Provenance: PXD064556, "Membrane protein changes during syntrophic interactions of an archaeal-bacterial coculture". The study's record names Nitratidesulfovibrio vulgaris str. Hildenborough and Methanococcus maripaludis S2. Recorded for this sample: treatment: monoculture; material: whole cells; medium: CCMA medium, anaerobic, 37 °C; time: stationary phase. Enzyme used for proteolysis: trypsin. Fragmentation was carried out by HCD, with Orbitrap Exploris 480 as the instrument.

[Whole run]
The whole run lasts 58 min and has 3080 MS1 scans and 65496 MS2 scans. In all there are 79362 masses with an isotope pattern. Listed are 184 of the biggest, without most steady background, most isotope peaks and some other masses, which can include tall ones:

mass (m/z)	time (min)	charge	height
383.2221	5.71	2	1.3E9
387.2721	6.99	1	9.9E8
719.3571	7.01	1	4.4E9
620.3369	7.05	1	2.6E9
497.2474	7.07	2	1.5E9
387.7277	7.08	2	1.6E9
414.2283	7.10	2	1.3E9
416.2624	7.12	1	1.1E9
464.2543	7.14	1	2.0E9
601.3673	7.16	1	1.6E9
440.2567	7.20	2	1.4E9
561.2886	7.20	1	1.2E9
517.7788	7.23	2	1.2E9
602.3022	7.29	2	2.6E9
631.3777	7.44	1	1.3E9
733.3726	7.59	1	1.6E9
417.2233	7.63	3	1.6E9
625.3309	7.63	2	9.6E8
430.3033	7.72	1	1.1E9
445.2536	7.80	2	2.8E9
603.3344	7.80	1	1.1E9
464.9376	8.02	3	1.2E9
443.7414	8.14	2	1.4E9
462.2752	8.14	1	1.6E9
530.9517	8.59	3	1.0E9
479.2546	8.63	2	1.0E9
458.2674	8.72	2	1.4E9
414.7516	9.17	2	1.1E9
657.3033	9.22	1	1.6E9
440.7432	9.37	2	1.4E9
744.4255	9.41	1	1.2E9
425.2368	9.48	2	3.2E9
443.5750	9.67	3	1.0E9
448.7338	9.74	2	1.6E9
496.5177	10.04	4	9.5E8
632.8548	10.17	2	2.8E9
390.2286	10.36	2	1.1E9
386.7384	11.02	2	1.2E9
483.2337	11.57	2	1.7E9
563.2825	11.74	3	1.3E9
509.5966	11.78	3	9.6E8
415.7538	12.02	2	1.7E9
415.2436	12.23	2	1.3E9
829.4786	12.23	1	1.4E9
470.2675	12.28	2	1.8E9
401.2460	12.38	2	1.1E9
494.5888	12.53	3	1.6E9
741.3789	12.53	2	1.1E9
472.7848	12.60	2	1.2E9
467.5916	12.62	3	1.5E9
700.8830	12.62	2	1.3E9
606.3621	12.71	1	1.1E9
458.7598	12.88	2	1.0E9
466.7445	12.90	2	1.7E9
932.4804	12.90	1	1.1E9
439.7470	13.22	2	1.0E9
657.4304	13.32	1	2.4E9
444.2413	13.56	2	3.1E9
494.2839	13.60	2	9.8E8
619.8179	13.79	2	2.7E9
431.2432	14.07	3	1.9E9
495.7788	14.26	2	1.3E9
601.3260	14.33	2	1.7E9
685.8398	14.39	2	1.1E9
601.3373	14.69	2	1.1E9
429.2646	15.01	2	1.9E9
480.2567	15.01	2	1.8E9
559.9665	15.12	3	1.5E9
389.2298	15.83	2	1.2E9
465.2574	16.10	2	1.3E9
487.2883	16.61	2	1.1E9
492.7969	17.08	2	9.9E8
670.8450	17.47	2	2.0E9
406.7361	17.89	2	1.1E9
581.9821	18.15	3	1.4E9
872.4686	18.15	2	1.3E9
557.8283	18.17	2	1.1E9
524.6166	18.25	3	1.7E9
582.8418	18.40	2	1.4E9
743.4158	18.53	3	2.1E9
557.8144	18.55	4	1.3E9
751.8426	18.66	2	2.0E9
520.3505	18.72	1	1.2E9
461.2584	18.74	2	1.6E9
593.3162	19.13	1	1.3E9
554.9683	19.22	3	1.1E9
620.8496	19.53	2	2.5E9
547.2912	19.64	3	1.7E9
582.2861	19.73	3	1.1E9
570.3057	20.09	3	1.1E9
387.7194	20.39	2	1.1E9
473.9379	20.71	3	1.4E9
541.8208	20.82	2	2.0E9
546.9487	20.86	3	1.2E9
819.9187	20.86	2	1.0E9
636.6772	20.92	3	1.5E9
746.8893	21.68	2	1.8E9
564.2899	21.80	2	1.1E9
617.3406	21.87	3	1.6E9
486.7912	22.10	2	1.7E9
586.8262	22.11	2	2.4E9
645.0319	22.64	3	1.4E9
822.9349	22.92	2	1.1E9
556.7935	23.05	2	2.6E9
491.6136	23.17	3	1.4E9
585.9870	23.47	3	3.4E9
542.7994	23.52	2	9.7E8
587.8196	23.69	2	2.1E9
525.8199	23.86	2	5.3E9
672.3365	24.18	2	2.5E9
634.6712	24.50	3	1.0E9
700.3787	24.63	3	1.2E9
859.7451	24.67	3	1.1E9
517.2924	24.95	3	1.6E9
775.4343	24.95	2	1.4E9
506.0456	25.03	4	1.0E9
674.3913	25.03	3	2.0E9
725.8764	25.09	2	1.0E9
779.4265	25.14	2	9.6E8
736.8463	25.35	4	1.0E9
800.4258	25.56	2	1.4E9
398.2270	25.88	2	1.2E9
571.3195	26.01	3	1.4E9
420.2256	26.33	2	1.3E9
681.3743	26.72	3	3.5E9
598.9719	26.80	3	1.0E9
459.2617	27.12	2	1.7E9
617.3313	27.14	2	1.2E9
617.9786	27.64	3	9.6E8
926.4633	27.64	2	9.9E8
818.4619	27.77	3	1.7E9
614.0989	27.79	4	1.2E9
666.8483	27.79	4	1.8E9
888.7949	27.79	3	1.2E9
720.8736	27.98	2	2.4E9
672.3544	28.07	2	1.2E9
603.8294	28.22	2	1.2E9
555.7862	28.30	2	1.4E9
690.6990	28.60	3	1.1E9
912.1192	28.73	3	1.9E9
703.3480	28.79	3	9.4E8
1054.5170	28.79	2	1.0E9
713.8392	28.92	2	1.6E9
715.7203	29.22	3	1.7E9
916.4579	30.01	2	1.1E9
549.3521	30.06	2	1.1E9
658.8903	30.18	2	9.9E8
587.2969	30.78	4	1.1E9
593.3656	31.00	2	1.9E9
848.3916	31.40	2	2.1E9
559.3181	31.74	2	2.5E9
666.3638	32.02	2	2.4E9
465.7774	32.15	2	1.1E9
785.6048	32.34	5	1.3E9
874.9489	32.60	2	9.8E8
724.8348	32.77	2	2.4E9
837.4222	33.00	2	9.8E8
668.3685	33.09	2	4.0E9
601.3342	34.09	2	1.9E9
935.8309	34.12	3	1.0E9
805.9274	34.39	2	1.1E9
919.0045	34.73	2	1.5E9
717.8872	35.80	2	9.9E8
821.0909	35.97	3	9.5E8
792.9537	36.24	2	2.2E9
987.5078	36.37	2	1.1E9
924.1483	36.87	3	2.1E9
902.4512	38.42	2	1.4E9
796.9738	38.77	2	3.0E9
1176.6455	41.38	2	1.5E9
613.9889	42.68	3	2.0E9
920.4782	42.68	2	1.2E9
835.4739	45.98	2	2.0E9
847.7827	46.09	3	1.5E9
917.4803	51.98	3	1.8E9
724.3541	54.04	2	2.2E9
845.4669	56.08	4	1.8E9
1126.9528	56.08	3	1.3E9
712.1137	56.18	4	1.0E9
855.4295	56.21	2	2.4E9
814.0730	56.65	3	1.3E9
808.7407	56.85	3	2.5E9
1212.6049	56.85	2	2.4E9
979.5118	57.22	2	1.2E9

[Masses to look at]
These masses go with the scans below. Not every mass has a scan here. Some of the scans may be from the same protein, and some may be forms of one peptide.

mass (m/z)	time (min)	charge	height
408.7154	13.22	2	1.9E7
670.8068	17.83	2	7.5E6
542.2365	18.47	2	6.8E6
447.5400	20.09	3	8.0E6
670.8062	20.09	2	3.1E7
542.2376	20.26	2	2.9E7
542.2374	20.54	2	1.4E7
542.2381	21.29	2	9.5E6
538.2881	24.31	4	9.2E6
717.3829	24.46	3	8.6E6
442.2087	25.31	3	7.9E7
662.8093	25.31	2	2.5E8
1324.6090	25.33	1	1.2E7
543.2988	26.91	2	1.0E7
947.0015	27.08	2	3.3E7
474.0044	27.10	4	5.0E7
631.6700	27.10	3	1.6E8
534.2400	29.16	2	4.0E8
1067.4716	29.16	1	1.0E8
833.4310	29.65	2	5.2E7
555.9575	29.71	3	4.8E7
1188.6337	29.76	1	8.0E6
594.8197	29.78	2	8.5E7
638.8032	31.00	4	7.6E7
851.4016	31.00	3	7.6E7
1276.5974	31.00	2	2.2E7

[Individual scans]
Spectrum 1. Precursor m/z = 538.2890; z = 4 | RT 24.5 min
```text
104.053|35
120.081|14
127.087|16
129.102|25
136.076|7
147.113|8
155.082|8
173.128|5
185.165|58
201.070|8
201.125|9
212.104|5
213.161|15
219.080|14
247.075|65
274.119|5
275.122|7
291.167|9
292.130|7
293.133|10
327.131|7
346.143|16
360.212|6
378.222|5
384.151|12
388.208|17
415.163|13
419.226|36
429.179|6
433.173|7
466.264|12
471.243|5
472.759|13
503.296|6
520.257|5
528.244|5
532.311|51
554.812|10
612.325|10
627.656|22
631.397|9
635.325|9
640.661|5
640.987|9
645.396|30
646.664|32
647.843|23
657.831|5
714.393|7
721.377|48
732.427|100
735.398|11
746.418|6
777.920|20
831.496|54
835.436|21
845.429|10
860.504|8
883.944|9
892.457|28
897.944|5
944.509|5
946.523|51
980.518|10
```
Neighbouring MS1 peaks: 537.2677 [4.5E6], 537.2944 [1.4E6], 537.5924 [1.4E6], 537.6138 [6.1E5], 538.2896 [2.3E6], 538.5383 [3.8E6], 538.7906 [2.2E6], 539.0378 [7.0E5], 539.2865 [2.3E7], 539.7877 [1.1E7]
Peak labels: 147.113 (y1), 503.296 (y4), 631.397 (y5), 746.418 (y6), 980.518 (y8), 554.812 (y9++), 612.325 (y10++), 647.843 (y11++), 721.377 (y12++), 777.920 (y13++), 835.436 (y14++), 892.457 (y15++), 627.656 (y16+++), 646.664 (y17+++), 213.161 (b2), 129.102 (y1-H2O), 883.944 (y15-NH3++), 185.165 (a2), 327.131 (internal-PND), 384.151 (internal-GPND), 120.081 (imm F)
Assignment: LVGPNDLFADKSFDKAREK
Match confidence: confident, 99%
From: Fructose-1,6-bisphosphate aldolase/phosphatase (fbp, Q6M0F4)
Likely also present: MDVSIIGASGK, 2+, precursor 539.29. Ions: 247.075 (b2), 291.167 (y3), 346.143 (b3), 419.226 (y5), 433.173 (b4), 532.311 (y6), 645.396 (y7), 732.427 (y8), 831.496 (y9), 946.523 (y10)

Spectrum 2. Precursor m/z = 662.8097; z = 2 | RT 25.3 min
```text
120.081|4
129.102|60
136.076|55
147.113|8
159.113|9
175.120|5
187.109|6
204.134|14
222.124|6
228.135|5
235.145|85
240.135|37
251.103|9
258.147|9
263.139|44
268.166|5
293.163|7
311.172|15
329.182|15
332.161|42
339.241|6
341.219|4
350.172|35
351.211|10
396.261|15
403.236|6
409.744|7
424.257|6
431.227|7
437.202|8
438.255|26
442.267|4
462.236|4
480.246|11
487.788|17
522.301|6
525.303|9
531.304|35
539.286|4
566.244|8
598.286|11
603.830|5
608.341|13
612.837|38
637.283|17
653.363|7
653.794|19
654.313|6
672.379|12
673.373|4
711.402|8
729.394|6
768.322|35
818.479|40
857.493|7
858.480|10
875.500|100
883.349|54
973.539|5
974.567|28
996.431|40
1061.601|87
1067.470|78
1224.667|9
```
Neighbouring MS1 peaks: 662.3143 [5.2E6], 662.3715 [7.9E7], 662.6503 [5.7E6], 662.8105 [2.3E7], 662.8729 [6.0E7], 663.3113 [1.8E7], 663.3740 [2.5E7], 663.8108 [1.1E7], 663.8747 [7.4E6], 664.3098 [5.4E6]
Peak labels: 175.120 (y1), 437.202 (y3), 566.244 (y4), 637.283 (y5), 768.322 (y6), 883.349 (y7), 996.431 (y8), 1067.470 (y9), 598.286 (y10++), 258.147 (b2), 329.182 (b3), 442.267 (b4), 240.135 (b2-H2O), 311.172 (b3-H2O), 424.257 (b4-H2O), 539.286 (b5-H2O)
Assignment: EKALDMAEMMR
Match confidence: confident, 99%
From: Fructose-1,6-bisphosphate aldolase/phosphatase (fbp, Q6M0F4)
Likely also present: VYSVGPLKEFGK, 2+, precursor 662.37. Ions: 147.113 (y1), 204.134 (y2), 263.139 (b2), 350.172 (b3), 480.246 (y4), 608.341 (y5), 818.479 (y7), 875.500 (y8), 973.539 (b9), 974.567 (y9), 1061.601 (y10), 1224.667 (y11)

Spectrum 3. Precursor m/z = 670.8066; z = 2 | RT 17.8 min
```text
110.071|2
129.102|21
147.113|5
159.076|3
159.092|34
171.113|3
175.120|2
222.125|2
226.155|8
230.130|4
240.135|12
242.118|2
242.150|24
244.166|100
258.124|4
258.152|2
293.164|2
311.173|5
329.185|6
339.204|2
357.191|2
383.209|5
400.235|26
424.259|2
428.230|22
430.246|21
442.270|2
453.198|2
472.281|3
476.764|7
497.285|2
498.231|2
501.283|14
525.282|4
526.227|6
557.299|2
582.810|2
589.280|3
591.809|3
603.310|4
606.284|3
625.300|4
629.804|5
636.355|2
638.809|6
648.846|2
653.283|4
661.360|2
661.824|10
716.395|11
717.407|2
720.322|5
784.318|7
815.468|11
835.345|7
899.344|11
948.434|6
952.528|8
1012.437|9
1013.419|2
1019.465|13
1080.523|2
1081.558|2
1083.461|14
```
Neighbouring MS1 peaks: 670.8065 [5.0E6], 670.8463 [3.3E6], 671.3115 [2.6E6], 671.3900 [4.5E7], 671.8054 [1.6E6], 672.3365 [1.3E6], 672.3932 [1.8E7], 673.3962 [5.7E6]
Against scan 2, this peptide measures about 15.99 Da heavier. Recurring here: that scan's b2, b3, b4 and y1. Moved by the same mass: scan 2's y3 to 453.198, y5 to 653.283, y6 to 784.318, y7 to 899.344, y8 to 1012.437.
Peak labels: 175.120 (y1), 453.198 (y3), 653.283 (y5), 784.318 (y6), 899.344 (y7), 1012.437 (y8), 1083.461 (y9), 606.284 (y10++), 258.152 (b2), 329.185 (b3), 442.270 (b4), 557.299 (b5), 1019.465 (b9), 589.280 (y5-CH4SO), 720.322 (y6-CH4SO), 835.345 (y7-CH4SO), 948.434 (y8-CH4SO), 240.135 (b2-H2O), 311.173 (b3-H2O), 424.259 (b4-H2O), 638.809 (precursor-CH4SO++)
Assignment: EKALDMAEMM[Oxidation]R
Match confidence: tentative, 60%
Other possibilities: EKALDMAEM[Oxidation]MR - tentative, 40%
The site of the modification is ambiguous.
From: Fructose-1,6-bisphosphate aldolase/phosphatase (fbp, Q6M0F4)
Likely also present: GTTEHVIEEVAR, 2+, precursor 670.85. Ions: 159.076 (b2), 526.227 (b5), 603.310 (y5), 625.300 (b6), 716.395 (y6), 815.468 (y7), 952.528 (y8)

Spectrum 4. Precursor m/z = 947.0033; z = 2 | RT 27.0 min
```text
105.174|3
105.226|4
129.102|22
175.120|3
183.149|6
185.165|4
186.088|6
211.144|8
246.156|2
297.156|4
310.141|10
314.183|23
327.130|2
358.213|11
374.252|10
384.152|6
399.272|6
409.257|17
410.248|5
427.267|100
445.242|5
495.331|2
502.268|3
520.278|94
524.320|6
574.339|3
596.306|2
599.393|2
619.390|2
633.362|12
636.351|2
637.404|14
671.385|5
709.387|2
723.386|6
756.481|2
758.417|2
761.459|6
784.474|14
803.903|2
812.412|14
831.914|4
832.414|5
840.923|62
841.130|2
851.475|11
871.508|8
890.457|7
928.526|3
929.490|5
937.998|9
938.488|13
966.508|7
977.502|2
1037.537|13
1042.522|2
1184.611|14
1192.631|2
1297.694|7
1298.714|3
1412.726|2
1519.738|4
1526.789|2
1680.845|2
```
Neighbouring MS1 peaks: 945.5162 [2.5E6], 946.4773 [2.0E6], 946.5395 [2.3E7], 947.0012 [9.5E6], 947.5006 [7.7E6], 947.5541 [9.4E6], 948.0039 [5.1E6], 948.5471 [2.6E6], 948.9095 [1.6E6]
Peak labels: 175.120 (y1), 246.156 (y2), 374.252 (y3), 636.351 (y5), 723.386 (y6), 851.475 (y7), 966.508 (y8), 1037.537 (y9), 1184.611 (y10), 1297.694 (y11), 1412.726 (y12), 812.412 (y14++), 1680.845 (y15), 840.923 (y15++), 890.457 (y16++), 596.306 (b6), 709.387 (b7), 1042.522 (b10), 1519.738 (b14), 803.903 (y14-NH3++), 831.914 (y15-H2O++), 832.414 (y15-NH3++), 185.165 (a2), 937.998 (precursor-H2O++), 938.488 (precursor-NH3++), 327.130 (internal-PND), 384.152 (internal-GPND)
Assignment: LVGPNDLFADKSFDKAR
Match confidence: confident, 99%
From: Fructose-1,6-bisphosphate aldolase/phosphatase (fbp, Q6M0F4)

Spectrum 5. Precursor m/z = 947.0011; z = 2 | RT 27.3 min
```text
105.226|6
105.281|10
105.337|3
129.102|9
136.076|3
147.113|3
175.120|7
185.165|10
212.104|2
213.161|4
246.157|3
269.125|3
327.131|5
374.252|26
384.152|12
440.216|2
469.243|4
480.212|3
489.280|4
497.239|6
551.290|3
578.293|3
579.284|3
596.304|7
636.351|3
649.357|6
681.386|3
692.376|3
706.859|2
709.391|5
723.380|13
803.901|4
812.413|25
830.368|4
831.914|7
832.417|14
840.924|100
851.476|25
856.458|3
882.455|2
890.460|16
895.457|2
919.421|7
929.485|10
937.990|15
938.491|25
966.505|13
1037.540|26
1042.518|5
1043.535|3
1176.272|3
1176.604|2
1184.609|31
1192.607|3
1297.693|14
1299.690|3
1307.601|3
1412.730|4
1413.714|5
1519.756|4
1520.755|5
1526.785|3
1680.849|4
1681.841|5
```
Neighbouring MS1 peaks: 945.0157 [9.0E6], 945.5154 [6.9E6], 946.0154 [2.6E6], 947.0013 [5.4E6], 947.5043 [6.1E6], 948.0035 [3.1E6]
The same precursor as scan 4 and at about the same time. Recurring here: scan 4's y9, y10, y11, y12, y14++, y15, y15++ and y16++.
Peak labels: 175.120 (y1), 246.157 (y2), 374.252 (y3), 489.280 (y4), 636.351 (y5), 723.380 (y6), 851.476 (y7), 966.505 (y8), 1037.540 (y9), 1184.609 (y10), 1297.693 (y11), 649.357 (y11++), 1412.730 (y12), 706.859 (y12++), 812.413 (y14++), 1680.849 (y15), 840.924 (y15++), 890.460 (y16++), 213.161 (b2), 596.304 (b6), 709.391 (b7), 856.458 (b8), 1042.518 (b10), 1519.756 (b14), 803.901 (y14-NH3++), 831.914 (y15-H2O++), 832.417 (y15-NH3++), 578.293 (b6-H2O), 579.284 (b6-NH3), 185.165 (a2), 937.990 (precursor-H2O++), 938.491 (precursor-NH3++), 212.104 (internal-PN), 269.125 (internal-GPN), 327.131 (internal-PND), 384.152 (internal-GPND), 440.216 (internal-PNDL), 1520.755 (b14 M+1), 1681.841 (y15 M+1)
Assignment: LVGPNDLFADKSFDKAR
Match confidence: confident, 99%
From: Fructose-1,6-bisphosphate aldolase/phosphatase (fbp, Q6M0F4)

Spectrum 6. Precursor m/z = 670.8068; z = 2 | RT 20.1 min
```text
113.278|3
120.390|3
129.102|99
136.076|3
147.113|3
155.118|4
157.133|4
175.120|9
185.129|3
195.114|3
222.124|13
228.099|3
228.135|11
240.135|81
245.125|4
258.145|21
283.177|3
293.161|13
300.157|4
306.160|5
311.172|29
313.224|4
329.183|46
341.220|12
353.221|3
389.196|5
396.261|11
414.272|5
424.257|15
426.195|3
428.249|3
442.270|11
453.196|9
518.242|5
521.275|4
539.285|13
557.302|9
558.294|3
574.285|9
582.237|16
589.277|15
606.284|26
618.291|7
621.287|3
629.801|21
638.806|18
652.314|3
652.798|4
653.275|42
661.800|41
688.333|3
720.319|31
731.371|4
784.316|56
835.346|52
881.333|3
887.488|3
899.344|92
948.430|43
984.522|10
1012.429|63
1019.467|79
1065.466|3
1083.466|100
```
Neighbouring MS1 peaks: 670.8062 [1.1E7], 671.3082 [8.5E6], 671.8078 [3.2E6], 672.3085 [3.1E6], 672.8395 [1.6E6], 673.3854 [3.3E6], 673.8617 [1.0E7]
Compared with scan 2, the neutral mass is about 15.99 Da heavier. Recurring here: that scan's b2, b3, b4 and y1. Shifted by that mass: scan 2's y3 to 453.196, y4 to 582.237, y5 to 653.275, y6 to 784.316, y7 to 899.344.
Peak labels: 175.120 (y1), 306.160 (y2), 453.196 (y3), 582.237 (y4), 653.275 (y5), 784.316 (y6), 899.344 (y7), 1012.429 (y8), 1083.466 (y9), 606.284 (y10++), 258.145 (b2), 329.183 (b3), 442.270 (b4), 688.333 (b6), 389.196 (y3-CH4SO), 518.242 (y4-CH4SO), 589.277 (y5-CH4SO), 720.319 (y6-CH4SO), 835.346 (y7-CH4SO), 881.333 (y7-H2O), 948.430 (y8-CH4SO), 1019.467 (y9-CH4SO), 574.285 (y10-CH4SO++), 240.135 (b2-H2O), 311.172 (b3-H2O), 424.257 (b4-H2O), 539.285 (b5-H2O), 414.272 (a4), 638.806 (precursor-CH4SO++), 661.800 (precursor-H2O++), 157.133 (internal-AL-CO), 185.129 (internal-AL), 300.157 (internal-ALD), 313.224 (internal-KAL), 428.249 (internal-KALD)
Assignment: EKALDMAEM[Oxidation]MR
Match confidence: fairly confident, 90%
Other possibilities: EKALDMAEMM[Oxidation]R - doubtful, 5%
The site of the modification is ambiguous.
From: Fructose-1,6-bisphosphate aldolase/phosphatase (fbp, Q6M0F4)

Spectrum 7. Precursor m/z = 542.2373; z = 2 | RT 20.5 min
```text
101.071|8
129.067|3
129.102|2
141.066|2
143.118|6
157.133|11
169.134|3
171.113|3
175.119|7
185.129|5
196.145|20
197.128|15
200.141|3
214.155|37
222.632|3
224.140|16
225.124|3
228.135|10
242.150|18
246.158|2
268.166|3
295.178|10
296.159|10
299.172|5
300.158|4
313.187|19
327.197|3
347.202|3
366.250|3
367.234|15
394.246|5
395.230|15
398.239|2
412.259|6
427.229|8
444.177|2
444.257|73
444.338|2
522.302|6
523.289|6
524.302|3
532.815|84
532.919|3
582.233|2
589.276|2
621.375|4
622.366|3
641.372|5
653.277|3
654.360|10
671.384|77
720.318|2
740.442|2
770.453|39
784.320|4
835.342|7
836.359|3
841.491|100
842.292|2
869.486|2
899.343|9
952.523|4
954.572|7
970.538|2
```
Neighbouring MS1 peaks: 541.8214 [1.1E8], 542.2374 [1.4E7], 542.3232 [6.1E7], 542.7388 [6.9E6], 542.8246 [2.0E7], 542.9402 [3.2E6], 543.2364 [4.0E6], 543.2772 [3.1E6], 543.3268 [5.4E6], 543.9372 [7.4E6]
Compared with scan 6, the neutral mass is about 257.14 Da lighter. Recurring here: scan 6's y1, y4, y5, y6 and y7. Moved by the same mass: scan 6's b4 to 185.129 (b2 here).
Peak labels: 175.119 (y1), 582.233 (y4), 653.277 (y5), 784.320 (y6), 899.343 (y7), 185.129 (b2), 300.158 (b3), 589.276 (y5-CH4SO), 720.318 (y6-CH4SO), 835.342 (y7-CH4SO), 157.133 (a2)
Assignment: ALDMAEM[Oxidation]MR
Match confidence: tentative, 50%
Other possibilities: ALDMAEMM[Oxidation]R - doubtful, 35%
The site of the modification is ambiguous.
From: Fructose-1,6-bisphosphate aldolase/phosphatase (fbp, Q6M0F4)
Likely also present: QLAVQVPTAR, 2+, precursor 541.82. Ions: 242.150 (b2), 246.158 (y2), 313.187 (b3), 347.202 (y3), 412.259 (b4), 444.257 (y4), 671.384 (y6), 770.453 (y7), 841.491 (y8), 954.572 (y9)

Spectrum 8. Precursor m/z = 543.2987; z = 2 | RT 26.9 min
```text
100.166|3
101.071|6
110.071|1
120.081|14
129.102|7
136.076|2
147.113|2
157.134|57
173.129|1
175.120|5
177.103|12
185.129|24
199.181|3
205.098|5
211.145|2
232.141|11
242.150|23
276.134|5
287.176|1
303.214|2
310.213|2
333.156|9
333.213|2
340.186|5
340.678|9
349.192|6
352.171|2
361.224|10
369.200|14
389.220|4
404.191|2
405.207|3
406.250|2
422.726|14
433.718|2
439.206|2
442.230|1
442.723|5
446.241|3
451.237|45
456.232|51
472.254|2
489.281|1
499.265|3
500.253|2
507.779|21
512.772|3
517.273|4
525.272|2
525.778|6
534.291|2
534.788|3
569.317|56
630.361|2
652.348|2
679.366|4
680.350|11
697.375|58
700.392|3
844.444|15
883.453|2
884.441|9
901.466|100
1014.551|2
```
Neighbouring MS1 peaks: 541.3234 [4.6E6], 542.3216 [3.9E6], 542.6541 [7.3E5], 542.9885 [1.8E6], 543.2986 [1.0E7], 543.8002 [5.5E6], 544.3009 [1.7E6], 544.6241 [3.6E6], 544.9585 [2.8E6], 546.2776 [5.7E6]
Peak labels: 175.120 (y1), 232.141 (y2), 369.200 (y3), 456.232 (y4), 569.317 (y5), 697.375 (y6), 349.192 (y6++), 844.444 (y7), 422.726 (y7++), 901.466 (y8), 451.237 (y8++), 1014.551 (y9), 507.779 (y9++), 185.129 (b2), 242.150 (b3), 389.220 (b4), 517.273 (b5), 630.361 (b6), 352.171 (y3-NH3), 439.206 (y4-NH3), 679.366 (y6-H2O), 680.350 (y6-NH3), 340.186 (y6-H2O++), 340.678 (y6-NH3++), 883.453 (y8-H2O), 884.441 (y8-NH3), 442.230 (y8-H2O++), 442.723 (y8-NH3++), 499.265 (b5-H2O), 500.253 (b5-NH3), 157.134 (a2), 361.224 (a4), 489.281 (a5), 534.291 (precursor-H2O++), 534.788 (precursor-NH3++), 177.103 (internal-GF-CO), 205.098 (internal-GF), 276.134 (internal-FQ), 333.156 (internal-GFQ), 446.241 (internal-LGFQ), 101.071 (imm Q), 110.071 (imm H), 120.081 (imm F)
Assignment: ALGFQLSHGR
Match confidence: confident, 99%
From: Fructose-1,6-bisphosphate aldolase/phosphatase (fbp, Q6M0F4)

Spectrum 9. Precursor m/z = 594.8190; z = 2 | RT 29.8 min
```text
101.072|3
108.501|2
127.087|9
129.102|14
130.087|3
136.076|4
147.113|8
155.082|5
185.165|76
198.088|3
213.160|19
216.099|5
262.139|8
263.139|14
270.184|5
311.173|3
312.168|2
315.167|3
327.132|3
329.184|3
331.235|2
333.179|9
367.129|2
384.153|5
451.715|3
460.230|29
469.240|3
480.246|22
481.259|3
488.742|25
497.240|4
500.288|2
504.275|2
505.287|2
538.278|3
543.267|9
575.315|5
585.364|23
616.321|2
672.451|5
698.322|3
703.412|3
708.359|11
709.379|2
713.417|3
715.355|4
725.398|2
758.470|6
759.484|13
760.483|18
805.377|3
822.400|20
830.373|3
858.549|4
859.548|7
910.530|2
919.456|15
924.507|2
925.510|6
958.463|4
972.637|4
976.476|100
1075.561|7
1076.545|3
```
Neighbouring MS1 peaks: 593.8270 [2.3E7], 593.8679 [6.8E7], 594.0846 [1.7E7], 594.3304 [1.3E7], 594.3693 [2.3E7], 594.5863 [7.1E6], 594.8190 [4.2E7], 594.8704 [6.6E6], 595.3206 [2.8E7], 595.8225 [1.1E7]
Relative to scan 5, the neutral mass is about 704.36 Da lighter. Shared peaks include scan 5's b2. Shifted by that mass: scan 5's y7 to 147.113 (y1 here), y8 to 262.139 (y2 here), y9 to 333.179 (y3 here), y10 to 480.246 (y4 here), y12 to 708.359 (y6 here).
Peak labels: 147.113 (y1), 262.139 (y2), 333.179 (y3), 480.246 (y4), 708.359 (y6), 822.400 (y7), 919.456 (y8), 460.230 (y8++), 976.476 (y9), 488.742 (y9++), 538.278 (y10++), 213.160 (b2), 270.184 (b3), 129.102 (y1-H2O), 130.087 (y1-NH3), 315.167 (y3-H2O), 575.315 (y5-H2O), 805.377 (y7-NH3), 451.715 (y8-NH3++), 958.463 (y9-H2O), 185.165 (a2), 127.087 (internal-GP-CO), 155.082 (internal-GP), 327.132 (internal-PND), 384.153 (internal-GPND)
Assignment: LVGPNDLFADK
Match confidence: confident, 99%
From: Fructose-1,6-bisphosphate aldolase/phosphatase (fbp, Q6M0F4)

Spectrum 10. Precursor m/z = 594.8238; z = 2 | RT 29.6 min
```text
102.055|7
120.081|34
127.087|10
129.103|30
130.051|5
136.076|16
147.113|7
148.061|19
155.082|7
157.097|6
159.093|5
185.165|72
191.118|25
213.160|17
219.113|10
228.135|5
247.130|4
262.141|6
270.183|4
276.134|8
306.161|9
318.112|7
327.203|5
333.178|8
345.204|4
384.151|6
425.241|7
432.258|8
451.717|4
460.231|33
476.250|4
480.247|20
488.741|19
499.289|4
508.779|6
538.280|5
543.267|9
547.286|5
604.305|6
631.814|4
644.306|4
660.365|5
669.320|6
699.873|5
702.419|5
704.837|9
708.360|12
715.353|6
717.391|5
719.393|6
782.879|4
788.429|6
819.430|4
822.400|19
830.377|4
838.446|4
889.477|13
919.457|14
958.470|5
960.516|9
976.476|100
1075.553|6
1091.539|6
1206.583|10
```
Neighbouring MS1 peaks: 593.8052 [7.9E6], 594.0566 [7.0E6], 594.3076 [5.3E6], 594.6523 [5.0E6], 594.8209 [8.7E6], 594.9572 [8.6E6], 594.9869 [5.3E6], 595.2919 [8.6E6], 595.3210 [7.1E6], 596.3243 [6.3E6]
The same precursor as scan 9 and at about the same time. Recurring here: scan 9's y4, y6, y7, y8, y8++, y9, y9++ and y10++.
Peak labels: 147.113 (y1), 262.141 (y2), 333.178 (y3), 480.247 (y4), 708.360 (y6), 822.400 (y7), 919.457 (y8), 460.231 (y8++), 976.476 (y9), 488.741 (y9++), 1075.553 (y10), 538.280 (y10++), 213.160 (b2), 270.183 (b3), 129.103 (y1-H2O), 451.717 (y8-NH3++), 958.470 (y9-H2O), 838.446 (b8-H2O), 185.165 (a2), 127.087 (internal-GP-CO), 155.082 (internal-GP), 157.097 (internal-VG), 384.151 (internal-GPND), 120.081 (imm F)
Assignment: LVGPNDLFADK
Match confidence: fairly confident, 90%
From: Fructose-1,6-bisphosphate aldolase/phosphatase (fbp, Q6M0F4)
Likely also present: AFGVAMDMATQIDERK, 3+, precursor 594.96. Ions: 219.113 (b2), 276.134 (b3), 432.258 (y3), 547.286 (y4), 788.429 (y6), 889.477 (y7), 960.516 (y8), 1206.583 (y10)

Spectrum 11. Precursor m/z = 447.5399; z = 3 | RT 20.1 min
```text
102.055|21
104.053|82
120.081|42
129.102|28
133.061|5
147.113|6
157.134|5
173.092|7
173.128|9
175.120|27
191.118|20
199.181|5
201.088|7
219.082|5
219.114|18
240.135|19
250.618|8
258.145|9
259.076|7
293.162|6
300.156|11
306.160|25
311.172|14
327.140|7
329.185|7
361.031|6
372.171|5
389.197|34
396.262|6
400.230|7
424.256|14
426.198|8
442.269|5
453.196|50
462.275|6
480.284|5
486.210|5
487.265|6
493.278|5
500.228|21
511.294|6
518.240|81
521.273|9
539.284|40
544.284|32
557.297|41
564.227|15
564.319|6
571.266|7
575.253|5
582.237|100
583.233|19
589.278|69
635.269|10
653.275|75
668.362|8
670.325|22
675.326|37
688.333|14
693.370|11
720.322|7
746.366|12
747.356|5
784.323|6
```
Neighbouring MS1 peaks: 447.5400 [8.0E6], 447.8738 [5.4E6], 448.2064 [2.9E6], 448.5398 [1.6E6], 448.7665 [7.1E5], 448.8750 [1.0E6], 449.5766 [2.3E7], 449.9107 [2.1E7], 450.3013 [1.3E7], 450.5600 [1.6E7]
The same neutral mass as scan 6, at another charge and at about the same time. The peaks in common include that scan's b4, b6, y1, y2, y3, y4, y5 and y6.
Peak labels: 175.120 (y1), 306.160 (y2), 453.196 (y3), 582.237 (y4), 653.275 (y5), 327.140 (y5++), 784.323 (y6), 258.145 (b2), 329.185 (b3), 442.269 (b4), 557.297 (b5), 688.333 (b6), 389.197 (y3-CH4SO), 518.240 (y4-CH4SO), 564.227 (y4-H2O), 589.278 (y5-CH4SO), 635.269 (y5-H2O), 720.322 (y6-CH4SO), 240.135 (b2-H2O), 311.172 (b3-H2O), 424.256 (b4-H2O), 539.284 (b5-H2O), 670.325 (b6-H2O), 102.055 (a1), 173.092 (internal-AE-CO), 201.088 (internal-AE), 300.156 (internal-ALD), 104.053 (imm M)
Assignment: EKALDMAEM[Oxidation]MR
Match confidence: fairly confident, 90%
Other possibilities: EKALDMAEMM[Oxidation]R - doubtful, 10%
The site of the modification is ambiguous.
From: Fructose-1,6-bisphosphate aldolase/phosphatase (fbp, Q6M0F4)

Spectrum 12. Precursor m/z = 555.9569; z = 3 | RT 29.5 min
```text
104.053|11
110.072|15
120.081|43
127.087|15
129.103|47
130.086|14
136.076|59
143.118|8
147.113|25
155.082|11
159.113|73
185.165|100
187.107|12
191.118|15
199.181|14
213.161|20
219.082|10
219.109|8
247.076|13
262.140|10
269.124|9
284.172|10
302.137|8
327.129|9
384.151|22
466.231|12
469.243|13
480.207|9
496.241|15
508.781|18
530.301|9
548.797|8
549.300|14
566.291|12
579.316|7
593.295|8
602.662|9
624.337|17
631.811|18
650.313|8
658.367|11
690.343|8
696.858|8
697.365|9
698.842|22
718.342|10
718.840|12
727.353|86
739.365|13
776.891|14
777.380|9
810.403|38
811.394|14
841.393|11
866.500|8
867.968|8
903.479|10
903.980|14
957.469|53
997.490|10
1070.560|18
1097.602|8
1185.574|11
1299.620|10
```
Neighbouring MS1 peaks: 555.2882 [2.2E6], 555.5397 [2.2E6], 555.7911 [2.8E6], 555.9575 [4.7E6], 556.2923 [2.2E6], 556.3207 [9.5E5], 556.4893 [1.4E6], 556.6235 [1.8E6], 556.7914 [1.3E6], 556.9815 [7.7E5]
Compared with scan 5, the neutral mass is about 227.14 Da lighter. Recurring here: scan 5's b2. Moved by the same mass: scan 5's y3 to 147.113 (y1 here), y4 to 262.140 (y2 here), y6 to 496.241 (y4 here), y7 to 624.337 (y5 here), y8 to 739.365 (y6 here).
Peak labels: 147.113 (y1), 262.140 (y2), 496.241 (y4), 624.337 (y5), 739.365 (y6), 810.403 (y7), 957.469 (y8), 1070.560 (y9), 1185.574 (y10), 593.295 (y10++), 1299.620 (y11), 650.313 (y11++), 698.842 (y12++), 466.231 (y12+++), 727.353 (y13++), 776.891 (y14++), 213.161 (b2), 129.103 (y1-H2O), 130.086 (y1-NH3), 718.342 (y13-H2O++), 718.840 (y13-NH3++), 185.165 (a2), 127.087 (internal-GP-CO), 155.082 (internal-GP), 269.124 (internal-GPN), 327.129 (internal-PND), 384.151 (internal-GPND), 120.081 (imm F)
Assignment: LVGPNDLFADKSFDK
Match confidence: confident, 99%
From: Fructose-1,6-bisphosphate aldolase/phosphatase (fbp, Q6M0F4)

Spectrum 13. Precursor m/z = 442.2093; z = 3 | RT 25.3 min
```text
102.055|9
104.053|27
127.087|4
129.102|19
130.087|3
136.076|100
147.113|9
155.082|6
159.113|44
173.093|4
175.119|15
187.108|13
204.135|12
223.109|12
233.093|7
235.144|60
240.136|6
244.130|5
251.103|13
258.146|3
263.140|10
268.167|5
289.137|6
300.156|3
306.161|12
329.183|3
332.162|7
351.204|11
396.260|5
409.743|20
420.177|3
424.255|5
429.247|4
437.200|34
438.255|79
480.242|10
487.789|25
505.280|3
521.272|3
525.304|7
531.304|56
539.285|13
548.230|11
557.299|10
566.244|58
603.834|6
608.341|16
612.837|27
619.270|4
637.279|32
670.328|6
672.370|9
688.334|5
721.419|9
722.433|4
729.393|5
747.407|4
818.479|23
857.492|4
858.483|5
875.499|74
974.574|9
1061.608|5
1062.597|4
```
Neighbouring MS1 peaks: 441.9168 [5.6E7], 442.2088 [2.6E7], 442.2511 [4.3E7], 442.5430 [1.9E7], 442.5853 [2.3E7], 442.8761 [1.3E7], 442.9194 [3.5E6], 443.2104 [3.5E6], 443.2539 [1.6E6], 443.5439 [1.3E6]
Same neutral mass as scan 2, at another charge and at about the same time. Shared peaks include that scan's b2, b3, y1, y3, y4 and y5.
Peak labels: 175.119 (y1), 306.161 (y2), 437.200 (y3), 566.244 (y4), 637.279 (y5), 258.146 (b2), 329.183 (b3), 557.299 (b5), 688.334 (b6), 289.137 (y2-NH3), 420.177 (y3-NH3), 548.230 (y4-H2O), 619.270 (y5-H2O), 240.136 (b2-H2O), 424.255 (b4-H2O), 539.285 (b5-H2O), 670.328 (b6-H2O), 102.055 (a1), 300.156 (internal-ALD), 104.053 (imm M)
Assignment: EKALDMAEMMR
Match confidence: confident, 99%
From: Fructose-1,6-bisphosphate aldolase/phosphatase (fbp, Q6M0F4)
Likely also present: VYSVGPLKEFGK, 3+, precursor 441.92. Ions: 147.113 (y1), 204.135 (y2), 263.140 (b2), 351.204 (y3), 608.341 (y5), 818.479 (y7), 875.499 (y8), 974.574 (y9), 1061.608 (y10)

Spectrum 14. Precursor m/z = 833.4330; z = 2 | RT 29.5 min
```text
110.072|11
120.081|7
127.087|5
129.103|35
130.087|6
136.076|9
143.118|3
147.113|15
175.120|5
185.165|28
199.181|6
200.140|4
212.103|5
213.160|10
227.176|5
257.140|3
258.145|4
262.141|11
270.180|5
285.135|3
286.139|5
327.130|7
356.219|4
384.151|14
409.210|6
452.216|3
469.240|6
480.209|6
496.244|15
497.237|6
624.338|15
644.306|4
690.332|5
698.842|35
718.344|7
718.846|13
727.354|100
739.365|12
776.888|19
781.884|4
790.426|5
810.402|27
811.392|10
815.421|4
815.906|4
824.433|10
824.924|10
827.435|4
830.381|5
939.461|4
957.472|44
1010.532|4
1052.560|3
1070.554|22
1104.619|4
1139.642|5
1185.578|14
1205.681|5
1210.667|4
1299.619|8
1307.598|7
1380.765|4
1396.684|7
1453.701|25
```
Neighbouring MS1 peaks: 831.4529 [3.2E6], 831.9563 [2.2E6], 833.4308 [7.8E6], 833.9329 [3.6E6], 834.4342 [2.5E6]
The same neutral mass as scan 12, at another charge and at about the same time. Shared peaks include that scan's y7, y8, y9, y10, y11, y12++, y13++ and y14++.
Peak labels: 147.113 (y1), 262.141 (y2), 409.210 (y3), 496.244 (y4), 624.338 (y5), 739.365 (y6), 810.402 (y7), 957.472 (y8), 1070.554 (y9), 1185.578 (y10), 1299.619 (y11), 1396.684 (y12), 698.842 (y12++), 1453.701 (y13), 727.354 (y13++), 776.888 (y14++), 213.160 (b2), 270.180 (b3), 129.103 (y1-H2O), 130.087 (y1-NH3), 939.461 (y8-H2O), 690.332 (y12-NH3++), 718.344 (y13-H2O++), 718.846 (y13-NH3++), 185.165 (a2), 824.924 (precursor-NH3++), 212.103 (internal-PN), 327.130 (internal-PND), 384.151 (internal-GPND), 120.081 (imm F)
Assignment: LVGPNDLFADKSFDK
Match confidence: confident, 99%
From: Fructose-1,6-bisphosphate aldolase/phosphatase (fbp, Q6M0F4)

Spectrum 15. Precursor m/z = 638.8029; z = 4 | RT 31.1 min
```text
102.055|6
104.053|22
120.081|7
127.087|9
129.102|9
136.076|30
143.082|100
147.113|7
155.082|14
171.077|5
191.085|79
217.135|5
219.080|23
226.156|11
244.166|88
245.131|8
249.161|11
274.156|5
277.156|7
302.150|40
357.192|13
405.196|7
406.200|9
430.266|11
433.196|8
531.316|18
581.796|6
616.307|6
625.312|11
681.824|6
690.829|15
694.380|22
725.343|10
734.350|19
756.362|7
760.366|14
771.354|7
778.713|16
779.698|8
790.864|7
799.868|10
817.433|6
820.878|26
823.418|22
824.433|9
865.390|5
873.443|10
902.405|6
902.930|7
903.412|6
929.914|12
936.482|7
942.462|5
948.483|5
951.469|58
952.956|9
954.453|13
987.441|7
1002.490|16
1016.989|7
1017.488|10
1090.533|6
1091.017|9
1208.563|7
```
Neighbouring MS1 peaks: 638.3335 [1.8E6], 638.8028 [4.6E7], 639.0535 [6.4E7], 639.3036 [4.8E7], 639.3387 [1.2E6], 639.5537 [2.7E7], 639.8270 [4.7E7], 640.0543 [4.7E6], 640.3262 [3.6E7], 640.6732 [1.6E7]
Peak labels: 147.113 (y1), 244.166 (y2), 430.266 (y4), 531.316 (y5), 694.380 (y6), 823.418 (y7), 954.453 (y8), 756.362 (y13++), 951.469 (y16++), 1016.989 (y17++), 1090.533 (y18++), 778.713 (y20+++), 219.080 (b2), 690.829 (b12++), 734.350 (b13++), 799.868 (b14++), 865.390 (b15++), 929.914 (b16++), 129.102 (y1-H2O), 226.156 (y2-H2O), 942.462 (y16-H2O++), 681.824 (b12-H2O++), 725.343 (b13-H2O++), 790.864 (b14-H2O++), 191.085 (a2), 127.087 (internal-GP-CO), 155.082 (internal-GP), 217.135 (internal-PF-CO), 245.131 (internal-PF), 302.150 (internal-GPF), 102.055 (imm E), 104.053 (imm M), 120.081 (imm F), 136.076 (imm Y), 1017.488 (y17++ M+1)
Assignment: SMGPFMPHRLPESMMEYTSVPK
Match confidence: confident, 99%
From: Fructose-1,6-bisphosphate aldolase/phosphatase (fbp, Q6M0F4)

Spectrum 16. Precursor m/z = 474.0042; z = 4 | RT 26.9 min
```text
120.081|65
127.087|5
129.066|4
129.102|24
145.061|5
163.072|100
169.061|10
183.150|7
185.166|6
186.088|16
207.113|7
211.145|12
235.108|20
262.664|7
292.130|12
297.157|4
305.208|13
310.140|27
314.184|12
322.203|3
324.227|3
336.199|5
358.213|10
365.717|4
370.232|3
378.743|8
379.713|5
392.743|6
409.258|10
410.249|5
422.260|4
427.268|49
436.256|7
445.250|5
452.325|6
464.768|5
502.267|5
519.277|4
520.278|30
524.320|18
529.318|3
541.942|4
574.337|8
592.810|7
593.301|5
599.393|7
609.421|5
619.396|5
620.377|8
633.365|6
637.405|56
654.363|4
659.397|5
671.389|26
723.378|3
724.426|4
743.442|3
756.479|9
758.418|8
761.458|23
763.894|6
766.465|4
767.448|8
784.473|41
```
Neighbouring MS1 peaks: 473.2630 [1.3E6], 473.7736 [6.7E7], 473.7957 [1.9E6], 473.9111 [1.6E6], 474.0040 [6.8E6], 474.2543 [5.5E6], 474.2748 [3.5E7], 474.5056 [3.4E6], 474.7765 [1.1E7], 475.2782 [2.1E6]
Compared with scan 12, this peptide measures about 227.14 Da heavier. Shifted by that mass, divided by the ion's charge: that scan's y4 to 723.378 (y6 here), y11++ to 763.894 (y13++ here), y12+++ to 541.942 (y14+++ here).
Peak labels: 723.378 (y6), 519.277 (y9++), 592.810 (y10++), 763.894 (y13++), 541.942 (y14+++), 185.166 (a2), 120.081 (imm F)
Assignment: LVGPNDLFADKSFDKAR
Match confidence: fairly confident, 90%
From: Fructose-1,6-bisphosphate aldolase/phosphatase (fbp, Q6M0F4)

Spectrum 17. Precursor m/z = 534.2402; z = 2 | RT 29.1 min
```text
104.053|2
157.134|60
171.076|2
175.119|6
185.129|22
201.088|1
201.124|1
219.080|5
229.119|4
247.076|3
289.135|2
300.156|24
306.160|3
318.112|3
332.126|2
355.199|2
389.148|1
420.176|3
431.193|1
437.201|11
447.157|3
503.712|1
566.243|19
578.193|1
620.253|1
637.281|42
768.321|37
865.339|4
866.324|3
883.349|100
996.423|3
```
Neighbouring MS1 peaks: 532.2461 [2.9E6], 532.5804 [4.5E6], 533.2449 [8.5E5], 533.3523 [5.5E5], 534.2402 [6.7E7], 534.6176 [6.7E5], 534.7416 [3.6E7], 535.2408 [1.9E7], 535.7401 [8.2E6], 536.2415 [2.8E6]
Compared with scan 2, this peptide measures about 257.14 Da lighter. Shared peaks include scan 2's y1, y3, y4, y5, y6 and y7. Moved by the same mass: scan 2's b4 to 185.129 (b2 here).
Peak labels: 175.119 (y1), 306.160 (y2), 437.201 (y3), 566.243 (y4), 637.281 (y5), 768.321 (y6), 883.349 (y7), 185.129 (b2), 300.156 (b3), 431.193 (b4), 289.135 (y2-NH3), 420.176 (y3-NH3), 620.253 (y5-NH3), 865.339 (y7-H2O), 866.324 (y7-NH3), 157.134 (a2), 201.088 (internal-AE), 201.124 (internal-LD-CO), 219.080 (internal-DM-CO), 229.119 (internal-LD), 247.076 (internal-DM), 318.112 (internal-DMA), 332.126 (internal-MAE), 447.157 (internal-DMAE), 104.053 (imm M)
Assignment: ALDMAEMMR
Match confidence: confident, 99%
From: Fructose-1,6-bisphosphate aldolase/phosphatase (fbp, Q6M0F4)

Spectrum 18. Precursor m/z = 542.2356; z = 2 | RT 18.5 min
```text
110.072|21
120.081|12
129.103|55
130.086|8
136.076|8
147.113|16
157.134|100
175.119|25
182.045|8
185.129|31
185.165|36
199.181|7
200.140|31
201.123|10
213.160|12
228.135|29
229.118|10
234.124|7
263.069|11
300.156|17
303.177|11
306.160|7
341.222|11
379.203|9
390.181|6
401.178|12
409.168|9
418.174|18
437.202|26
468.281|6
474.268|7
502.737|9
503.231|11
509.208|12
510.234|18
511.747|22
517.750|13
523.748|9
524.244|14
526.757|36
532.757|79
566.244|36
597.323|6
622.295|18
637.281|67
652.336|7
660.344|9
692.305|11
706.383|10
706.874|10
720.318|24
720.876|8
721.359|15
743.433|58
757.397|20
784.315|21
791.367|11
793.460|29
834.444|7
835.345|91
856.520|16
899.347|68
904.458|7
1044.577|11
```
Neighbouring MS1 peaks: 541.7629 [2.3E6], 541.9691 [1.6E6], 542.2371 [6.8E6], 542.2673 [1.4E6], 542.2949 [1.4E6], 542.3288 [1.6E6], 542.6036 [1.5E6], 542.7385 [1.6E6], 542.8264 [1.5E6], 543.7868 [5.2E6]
Compared with scan 17, this peptide measures about 15.99 Da heavier. Recurring here: scan 17's b2, b3, y1, y2, y3, y4 and y5. Shifted by that mass: scan 17's y6 to 784.315, y7 to 899.347.
Peak labels: 175.119 (y1), 306.160 (y2), 437.202 (y3), 566.244 (y4), 637.281 (y5), 784.315 (y6), 899.347 (y7), 185.129 (b2), 300.156 (b3), 720.318 (y6-CH4SO), 835.345 (y7-CH4SO), 157.134 (a2), 510.234 (precursor-CH4SO++)
Assignment: ALDM[Oxidation]AEMMR
Match confidence: confident, 99%
From: Fructose-1,6-bisphosphate aldolase/phosphatase (fbp, Q6M0F4)

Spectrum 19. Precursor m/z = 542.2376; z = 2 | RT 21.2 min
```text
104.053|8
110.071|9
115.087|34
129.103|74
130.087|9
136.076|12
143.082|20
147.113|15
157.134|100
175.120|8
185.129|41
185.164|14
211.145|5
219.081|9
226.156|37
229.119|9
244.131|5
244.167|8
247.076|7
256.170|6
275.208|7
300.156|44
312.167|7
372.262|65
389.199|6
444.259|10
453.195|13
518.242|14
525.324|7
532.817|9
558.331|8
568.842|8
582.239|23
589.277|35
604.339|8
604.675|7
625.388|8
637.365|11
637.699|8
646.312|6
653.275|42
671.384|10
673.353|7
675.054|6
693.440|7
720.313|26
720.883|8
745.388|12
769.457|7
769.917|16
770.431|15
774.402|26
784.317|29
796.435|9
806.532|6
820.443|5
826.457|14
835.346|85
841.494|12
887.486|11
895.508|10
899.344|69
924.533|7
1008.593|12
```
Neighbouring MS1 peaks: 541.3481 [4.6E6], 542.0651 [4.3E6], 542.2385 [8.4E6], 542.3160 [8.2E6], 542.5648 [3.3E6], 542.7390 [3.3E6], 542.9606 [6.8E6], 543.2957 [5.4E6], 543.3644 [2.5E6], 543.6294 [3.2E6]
Same precursor as scan 18, but 3 min later. A modification may sit on another residue here, which would move the fragments between the two sites. The peaks in common include scan 18's b2, b3, y1, y6 and y7.
Peak labels: 175.120 (y1), 453.195 (y3), 582.239 (y4), 653.275 (y5), 784.317 (y6), 899.344 (y7), 185.129 (b2), 300.156 (b3), 389.199 (y3-CH4SO), 518.242 (y4-CH4SO), 589.277 (y5-CH4SO), 835.346 (y7-CH4SO), 157.134 (a2), 104.053 (imm M)
Assignment: ALDMAEMM[Oxidation]R
Match confidence: tentative, 50%
Other possibilities: ALDMAEM[Oxidation]MR - tentative, 45%
The site of the modification is ambiguous.
From: Fructose-1,6-bisphosphate aldolase/phosphatase (fbp, Q6M0F4)
Likely also present: AALVLRGPGLSDKITDADPKK, 4+, precursor 542.07. Ions: 143.082 (b2), 147.113 (y1), 275.208 (y2), 372.262 (y3), 673.353 (y6), 774.402 (y7), 887.486 (y8)

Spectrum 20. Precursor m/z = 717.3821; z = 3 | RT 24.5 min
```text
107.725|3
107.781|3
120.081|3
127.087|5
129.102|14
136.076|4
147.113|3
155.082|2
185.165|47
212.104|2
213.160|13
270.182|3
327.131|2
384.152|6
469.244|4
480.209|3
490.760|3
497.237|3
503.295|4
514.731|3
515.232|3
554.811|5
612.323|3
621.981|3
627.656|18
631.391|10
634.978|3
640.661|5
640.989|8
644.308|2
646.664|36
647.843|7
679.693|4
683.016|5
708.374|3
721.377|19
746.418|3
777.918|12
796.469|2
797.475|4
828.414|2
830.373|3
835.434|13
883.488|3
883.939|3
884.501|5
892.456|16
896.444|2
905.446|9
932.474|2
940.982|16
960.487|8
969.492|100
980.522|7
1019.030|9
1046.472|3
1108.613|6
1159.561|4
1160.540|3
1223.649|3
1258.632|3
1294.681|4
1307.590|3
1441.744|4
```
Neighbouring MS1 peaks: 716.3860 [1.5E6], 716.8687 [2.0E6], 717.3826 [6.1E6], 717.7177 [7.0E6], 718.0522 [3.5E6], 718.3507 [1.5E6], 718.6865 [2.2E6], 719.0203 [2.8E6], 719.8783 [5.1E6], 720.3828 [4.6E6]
Same neutral mass as scan 1, at another charge and at about the same time. Shared peaks include scan 1's y10++, y11++, y12++, y13++, y14++, y15++, y16+++ and y17+++.
Peak labels: 147.113 (y1), 503.295 (y4), 631.391 (y5), 746.418 (y6), 980.522 (y8), 490.760 (y8++), 1108.613 (y9), 554.811 (y9++), 1223.649 (y10), 612.323 (y10++), 1294.681 (y11), 647.843 (y11++), 1441.744 (y12), 721.377 (y12++), 777.918 (y13++), 835.434 (y14++), 892.456 (y15++), 940.982 (y16++), 627.656 (y16+++), 969.492 (y17++), 646.664 (y17+++), 1019.030 (y18++), 213.160 (b2), 270.182 (b3), 129.102 (y1-H2O), 883.939 (y15-NH3++), 932.474 (y16-NH3++), 960.487 (y17-H2O++), 185.165 (a2), 127.087 (internal-GP-CO), 155.082 (internal-GP), 212.104 (internal-PN), 327.131 (internal-PND), 384.152 (internal-GPND), 120.081 (imm F)
Assignment: LVGPNDLFADKSFDKAREK
Match confidence: confident, 99%
From: Fructose-1,6-bisphosphate aldolase/phosphatase (fbp, Q6M0F4)

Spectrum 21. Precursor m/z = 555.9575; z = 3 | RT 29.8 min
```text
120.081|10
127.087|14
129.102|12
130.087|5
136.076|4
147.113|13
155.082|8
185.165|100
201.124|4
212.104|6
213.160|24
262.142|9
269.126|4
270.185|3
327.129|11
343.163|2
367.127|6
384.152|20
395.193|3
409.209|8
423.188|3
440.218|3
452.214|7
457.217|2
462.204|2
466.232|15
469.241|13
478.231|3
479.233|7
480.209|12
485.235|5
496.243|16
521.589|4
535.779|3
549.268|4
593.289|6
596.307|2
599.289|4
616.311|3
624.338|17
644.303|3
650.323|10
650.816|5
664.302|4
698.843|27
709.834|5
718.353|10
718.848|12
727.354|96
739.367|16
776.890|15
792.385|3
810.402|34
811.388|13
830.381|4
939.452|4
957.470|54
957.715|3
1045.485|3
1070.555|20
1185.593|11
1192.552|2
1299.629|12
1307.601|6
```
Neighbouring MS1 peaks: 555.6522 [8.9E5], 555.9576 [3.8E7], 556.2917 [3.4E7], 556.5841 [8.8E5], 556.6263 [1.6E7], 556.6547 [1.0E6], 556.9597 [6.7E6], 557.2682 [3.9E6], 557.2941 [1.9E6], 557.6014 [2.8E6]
The same neutral mass as scan 14, in a different charge state and at about the same time. Recurring here: scan 14's y7, y8, y9, y10, y11, y12++, y13++ and y14++.
Peak labels: 147.113 (y1), 262.142 (y2), 409.209 (y3), 496.243 (y4), 624.338 (y5), 739.367 (y6), 810.402 (y7), 957.470 (y8), 479.233 (y8++), 1070.555 (y9), 535.779 (y9++), 1185.593 (y10), 593.289 (y10++), 1299.629 (y11), 650.323 (y11++), 698.843 (y12++), 466.232 (y12+++), 727.354 (y13++), 776.890 (y14++), 213.160 (b2), 270.185 (b3), 596.307 (b6), 129.102 (y1-H2O), 130.087 (y1-NH3), 478.231 (y4-H2O), 792.385 (y7-H2O), 939.452 (y8-H2O), 718.353 (y13-H2O++), 718.848 (y13-NH3++), 185.165 (a2), 127.087 (internal-GP-CO), 155.082 (internal-GP), 212.104 (internal-PN), 269.126 (internal-GPN), 327.129 (internal-PND), 343.163 (internal-NDL), 384.152 (internal-GPND), 440.218 (internal-PNDL), 120.081 (imm F)
Assignment: LVGPNDLFADKSFDK
Match confidence: confident, 99%
From: Fructose-1,6-bisphosphate aldolase/phosphatase (fbp, Q6M0F4)

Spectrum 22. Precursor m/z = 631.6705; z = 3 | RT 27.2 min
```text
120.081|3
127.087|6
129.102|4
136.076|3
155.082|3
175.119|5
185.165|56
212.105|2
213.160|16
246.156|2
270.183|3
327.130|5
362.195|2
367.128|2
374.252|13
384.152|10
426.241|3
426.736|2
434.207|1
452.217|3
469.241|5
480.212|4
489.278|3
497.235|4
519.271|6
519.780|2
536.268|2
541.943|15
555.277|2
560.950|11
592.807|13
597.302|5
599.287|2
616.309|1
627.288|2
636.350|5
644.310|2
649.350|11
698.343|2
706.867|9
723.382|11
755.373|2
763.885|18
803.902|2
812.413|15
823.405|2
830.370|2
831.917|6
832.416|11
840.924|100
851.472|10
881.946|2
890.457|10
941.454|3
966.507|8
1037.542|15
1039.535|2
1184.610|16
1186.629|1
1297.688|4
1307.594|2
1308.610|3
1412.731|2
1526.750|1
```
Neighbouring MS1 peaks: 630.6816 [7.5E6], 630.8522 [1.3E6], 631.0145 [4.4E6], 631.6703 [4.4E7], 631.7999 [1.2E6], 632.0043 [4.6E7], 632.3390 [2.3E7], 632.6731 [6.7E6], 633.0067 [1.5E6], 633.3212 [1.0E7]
Same neutral mass as scan 16, in a different charge state and at about the same time. Recurring here: that scan's y6, y9++, y10++, y13++ and y14+++.
Peak labels: 175.119 (y1), 246.156 (y2), 374.252 (y3), 489.278 (y4), 636.350 (y5), 723.382 (y6), 362.195 (y6++), 851.472 (y7), 426.241 (y7++), 966.507 (y8), 1037.542 (y9), 519.271 (y9++), 1184.610 (y10), 592.807 (y10++), 1297.688 (y11), 649.350 (y11++), 1412.731 (y12), 706.867 (y12++), 1526.750 (y13), 763.885 (y13++), 812.413 (y14++), 541.943 (y14+++), 840.924 (y15++), 560.950 (y15+++), 890.457 (y16++), 213.160 (b2), 270.183 (b3), 698.343 (y12-NH3++), 755.373 (y13-NH3++), 803.902 (y14-NH3++), 831.917 (y15-H2O++), 832.416 (y15-NH3++), 881.946 (y16-NH3++), 185.165 (a2), 127.087 (internal-GP-CO), 155.082 (internal-GP), 212.105 (internal-PN), 327.130 (internal-PND), 384.152 (internal-GPND), 120.081 (imm F)
Assignment: LVGPNDLFADKSFDKAR
Match confidence: confident, 99%
From: Fructose-1,6-bisphosphate aldolase/phosphatase (fbp, Q6M0F4)

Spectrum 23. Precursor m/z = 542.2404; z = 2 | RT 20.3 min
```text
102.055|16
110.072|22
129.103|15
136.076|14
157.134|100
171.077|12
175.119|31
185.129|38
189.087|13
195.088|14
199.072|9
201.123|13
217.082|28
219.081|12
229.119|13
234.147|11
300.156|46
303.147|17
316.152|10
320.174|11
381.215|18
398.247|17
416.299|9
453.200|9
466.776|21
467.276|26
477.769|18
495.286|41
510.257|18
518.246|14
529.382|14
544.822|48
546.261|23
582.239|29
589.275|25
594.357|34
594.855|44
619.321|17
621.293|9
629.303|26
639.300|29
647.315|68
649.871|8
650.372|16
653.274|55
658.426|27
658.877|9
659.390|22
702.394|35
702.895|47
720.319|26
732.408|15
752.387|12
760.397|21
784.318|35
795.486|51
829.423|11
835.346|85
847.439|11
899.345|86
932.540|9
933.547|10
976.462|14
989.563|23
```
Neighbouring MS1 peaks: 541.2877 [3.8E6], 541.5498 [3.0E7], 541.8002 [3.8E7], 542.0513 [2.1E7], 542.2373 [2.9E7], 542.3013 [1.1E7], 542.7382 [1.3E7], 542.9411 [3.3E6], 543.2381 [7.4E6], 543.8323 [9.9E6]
The same precursor as scan 18, but 2 min later. A modification may sit on another residue here, which would move the fragments between the two sites. The peaks in common include scan 18's b2, b3, y1, y6 and y7.
Peak labels: 175.119 (y1), 453.200 (y3), 582.239 (y4), 653.274 (y5), 784.318 (y6), 899.345 (y7), 185.129 (b2), 300.156 (b3), 589.275 (y5-CH4SO), 720.319 (y6-CH4SO), 835.346 (y7-CH4SO), 157.134 (a2), 102.055 (imm E)
Assignment: ALDMAEM[Oxidation]MR
Match confidence: tentative, 50%
Other possibilities: ALDMAEMM[Oxidation]R - tentative, 45%
The site of the modification is ambiguous.
From: Fructose-1,6-bisphosphate aldolase/phosphatase (fbp, Q6M0F4)
Likely also present: YRPETLSEVVGHHEIIKR, 4+, precursor 541.55. Ions: 320.174 (b2), 416.299 (y3), 529.382 (y4), 647.315 (b5), 658.426 (y5), 760.397 (b6), 795.486 (y6), 932.540 (y7), 989.563 (y8)

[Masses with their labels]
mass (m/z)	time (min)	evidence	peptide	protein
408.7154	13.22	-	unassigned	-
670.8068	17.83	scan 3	EKALDMAEMM[Oxidation]R (site uncertain)	fbp
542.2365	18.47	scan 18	ALDM[Oxidation]AEMMR	fbp
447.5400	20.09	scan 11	EKALDMAEM[Oxidation]MR (site uncertain)	fbp
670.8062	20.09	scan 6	EKALDMAEM[Oxidation]MR (site uncertain)	fbp
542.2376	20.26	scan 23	ALDMAEM[Oxidation]MR (site uncertain)	fbp
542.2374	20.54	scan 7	ALDMAEM[Oxidation]MR (site uncertain)	fbp
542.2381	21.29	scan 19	ALDMAEMM[Oxidation]R (site uncertain)	fbp
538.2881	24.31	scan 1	LVGPNDLFADKSFDKAREK	fbp
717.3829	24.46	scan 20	LVGPNDLFADKSFDKAREK	fbp
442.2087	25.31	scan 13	EKALDMAEMMR	fbp
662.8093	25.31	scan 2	EKALDMAEMMR	fbp
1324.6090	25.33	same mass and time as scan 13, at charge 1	EKALDMAEMMR	fbp
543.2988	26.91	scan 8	ALGFQLSHGR	fbp
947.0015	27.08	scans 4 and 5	LVGPNDLFADKSFDKAR	fbp
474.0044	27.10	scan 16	LVGPNDLFADKSFDKAR	fbp
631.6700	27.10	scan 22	LVGPNDLFADKSFDKAR	fbp
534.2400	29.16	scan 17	ALDMAEMMR	fbp
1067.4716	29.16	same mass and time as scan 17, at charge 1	ALDMAEMMR	fbp
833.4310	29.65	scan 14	LVGPNDLFADKSFDK	fbp
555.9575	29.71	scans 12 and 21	LVGPNDLFADKSFDK	fbp
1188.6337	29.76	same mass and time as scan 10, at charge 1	LVGPNDLFADK	fbp
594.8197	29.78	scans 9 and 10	LVGPNDLFADK	fbp
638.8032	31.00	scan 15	SMGPFMPHRLPESMMEYTSVPK	fbp
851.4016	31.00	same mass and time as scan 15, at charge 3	SMGPFMPHRLPESMMEYTSVPK	fbp
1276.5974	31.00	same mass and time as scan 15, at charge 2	SMGPFMPHRLPESMMEYTSVPK	fbp

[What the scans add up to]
- Scans 1, 2, 3, 4, 5, 6, 7, 8, 9, 10, 11, 12, 13, 14, 15, 16, 17, 18, 19, 20, 21, 22 and 23: 8 peptides of Fructose-1,6-bisphosphate aldolase/phosphatase (fbp, Q6M0F4). These scans cover residues 294-353 of its 383 residues.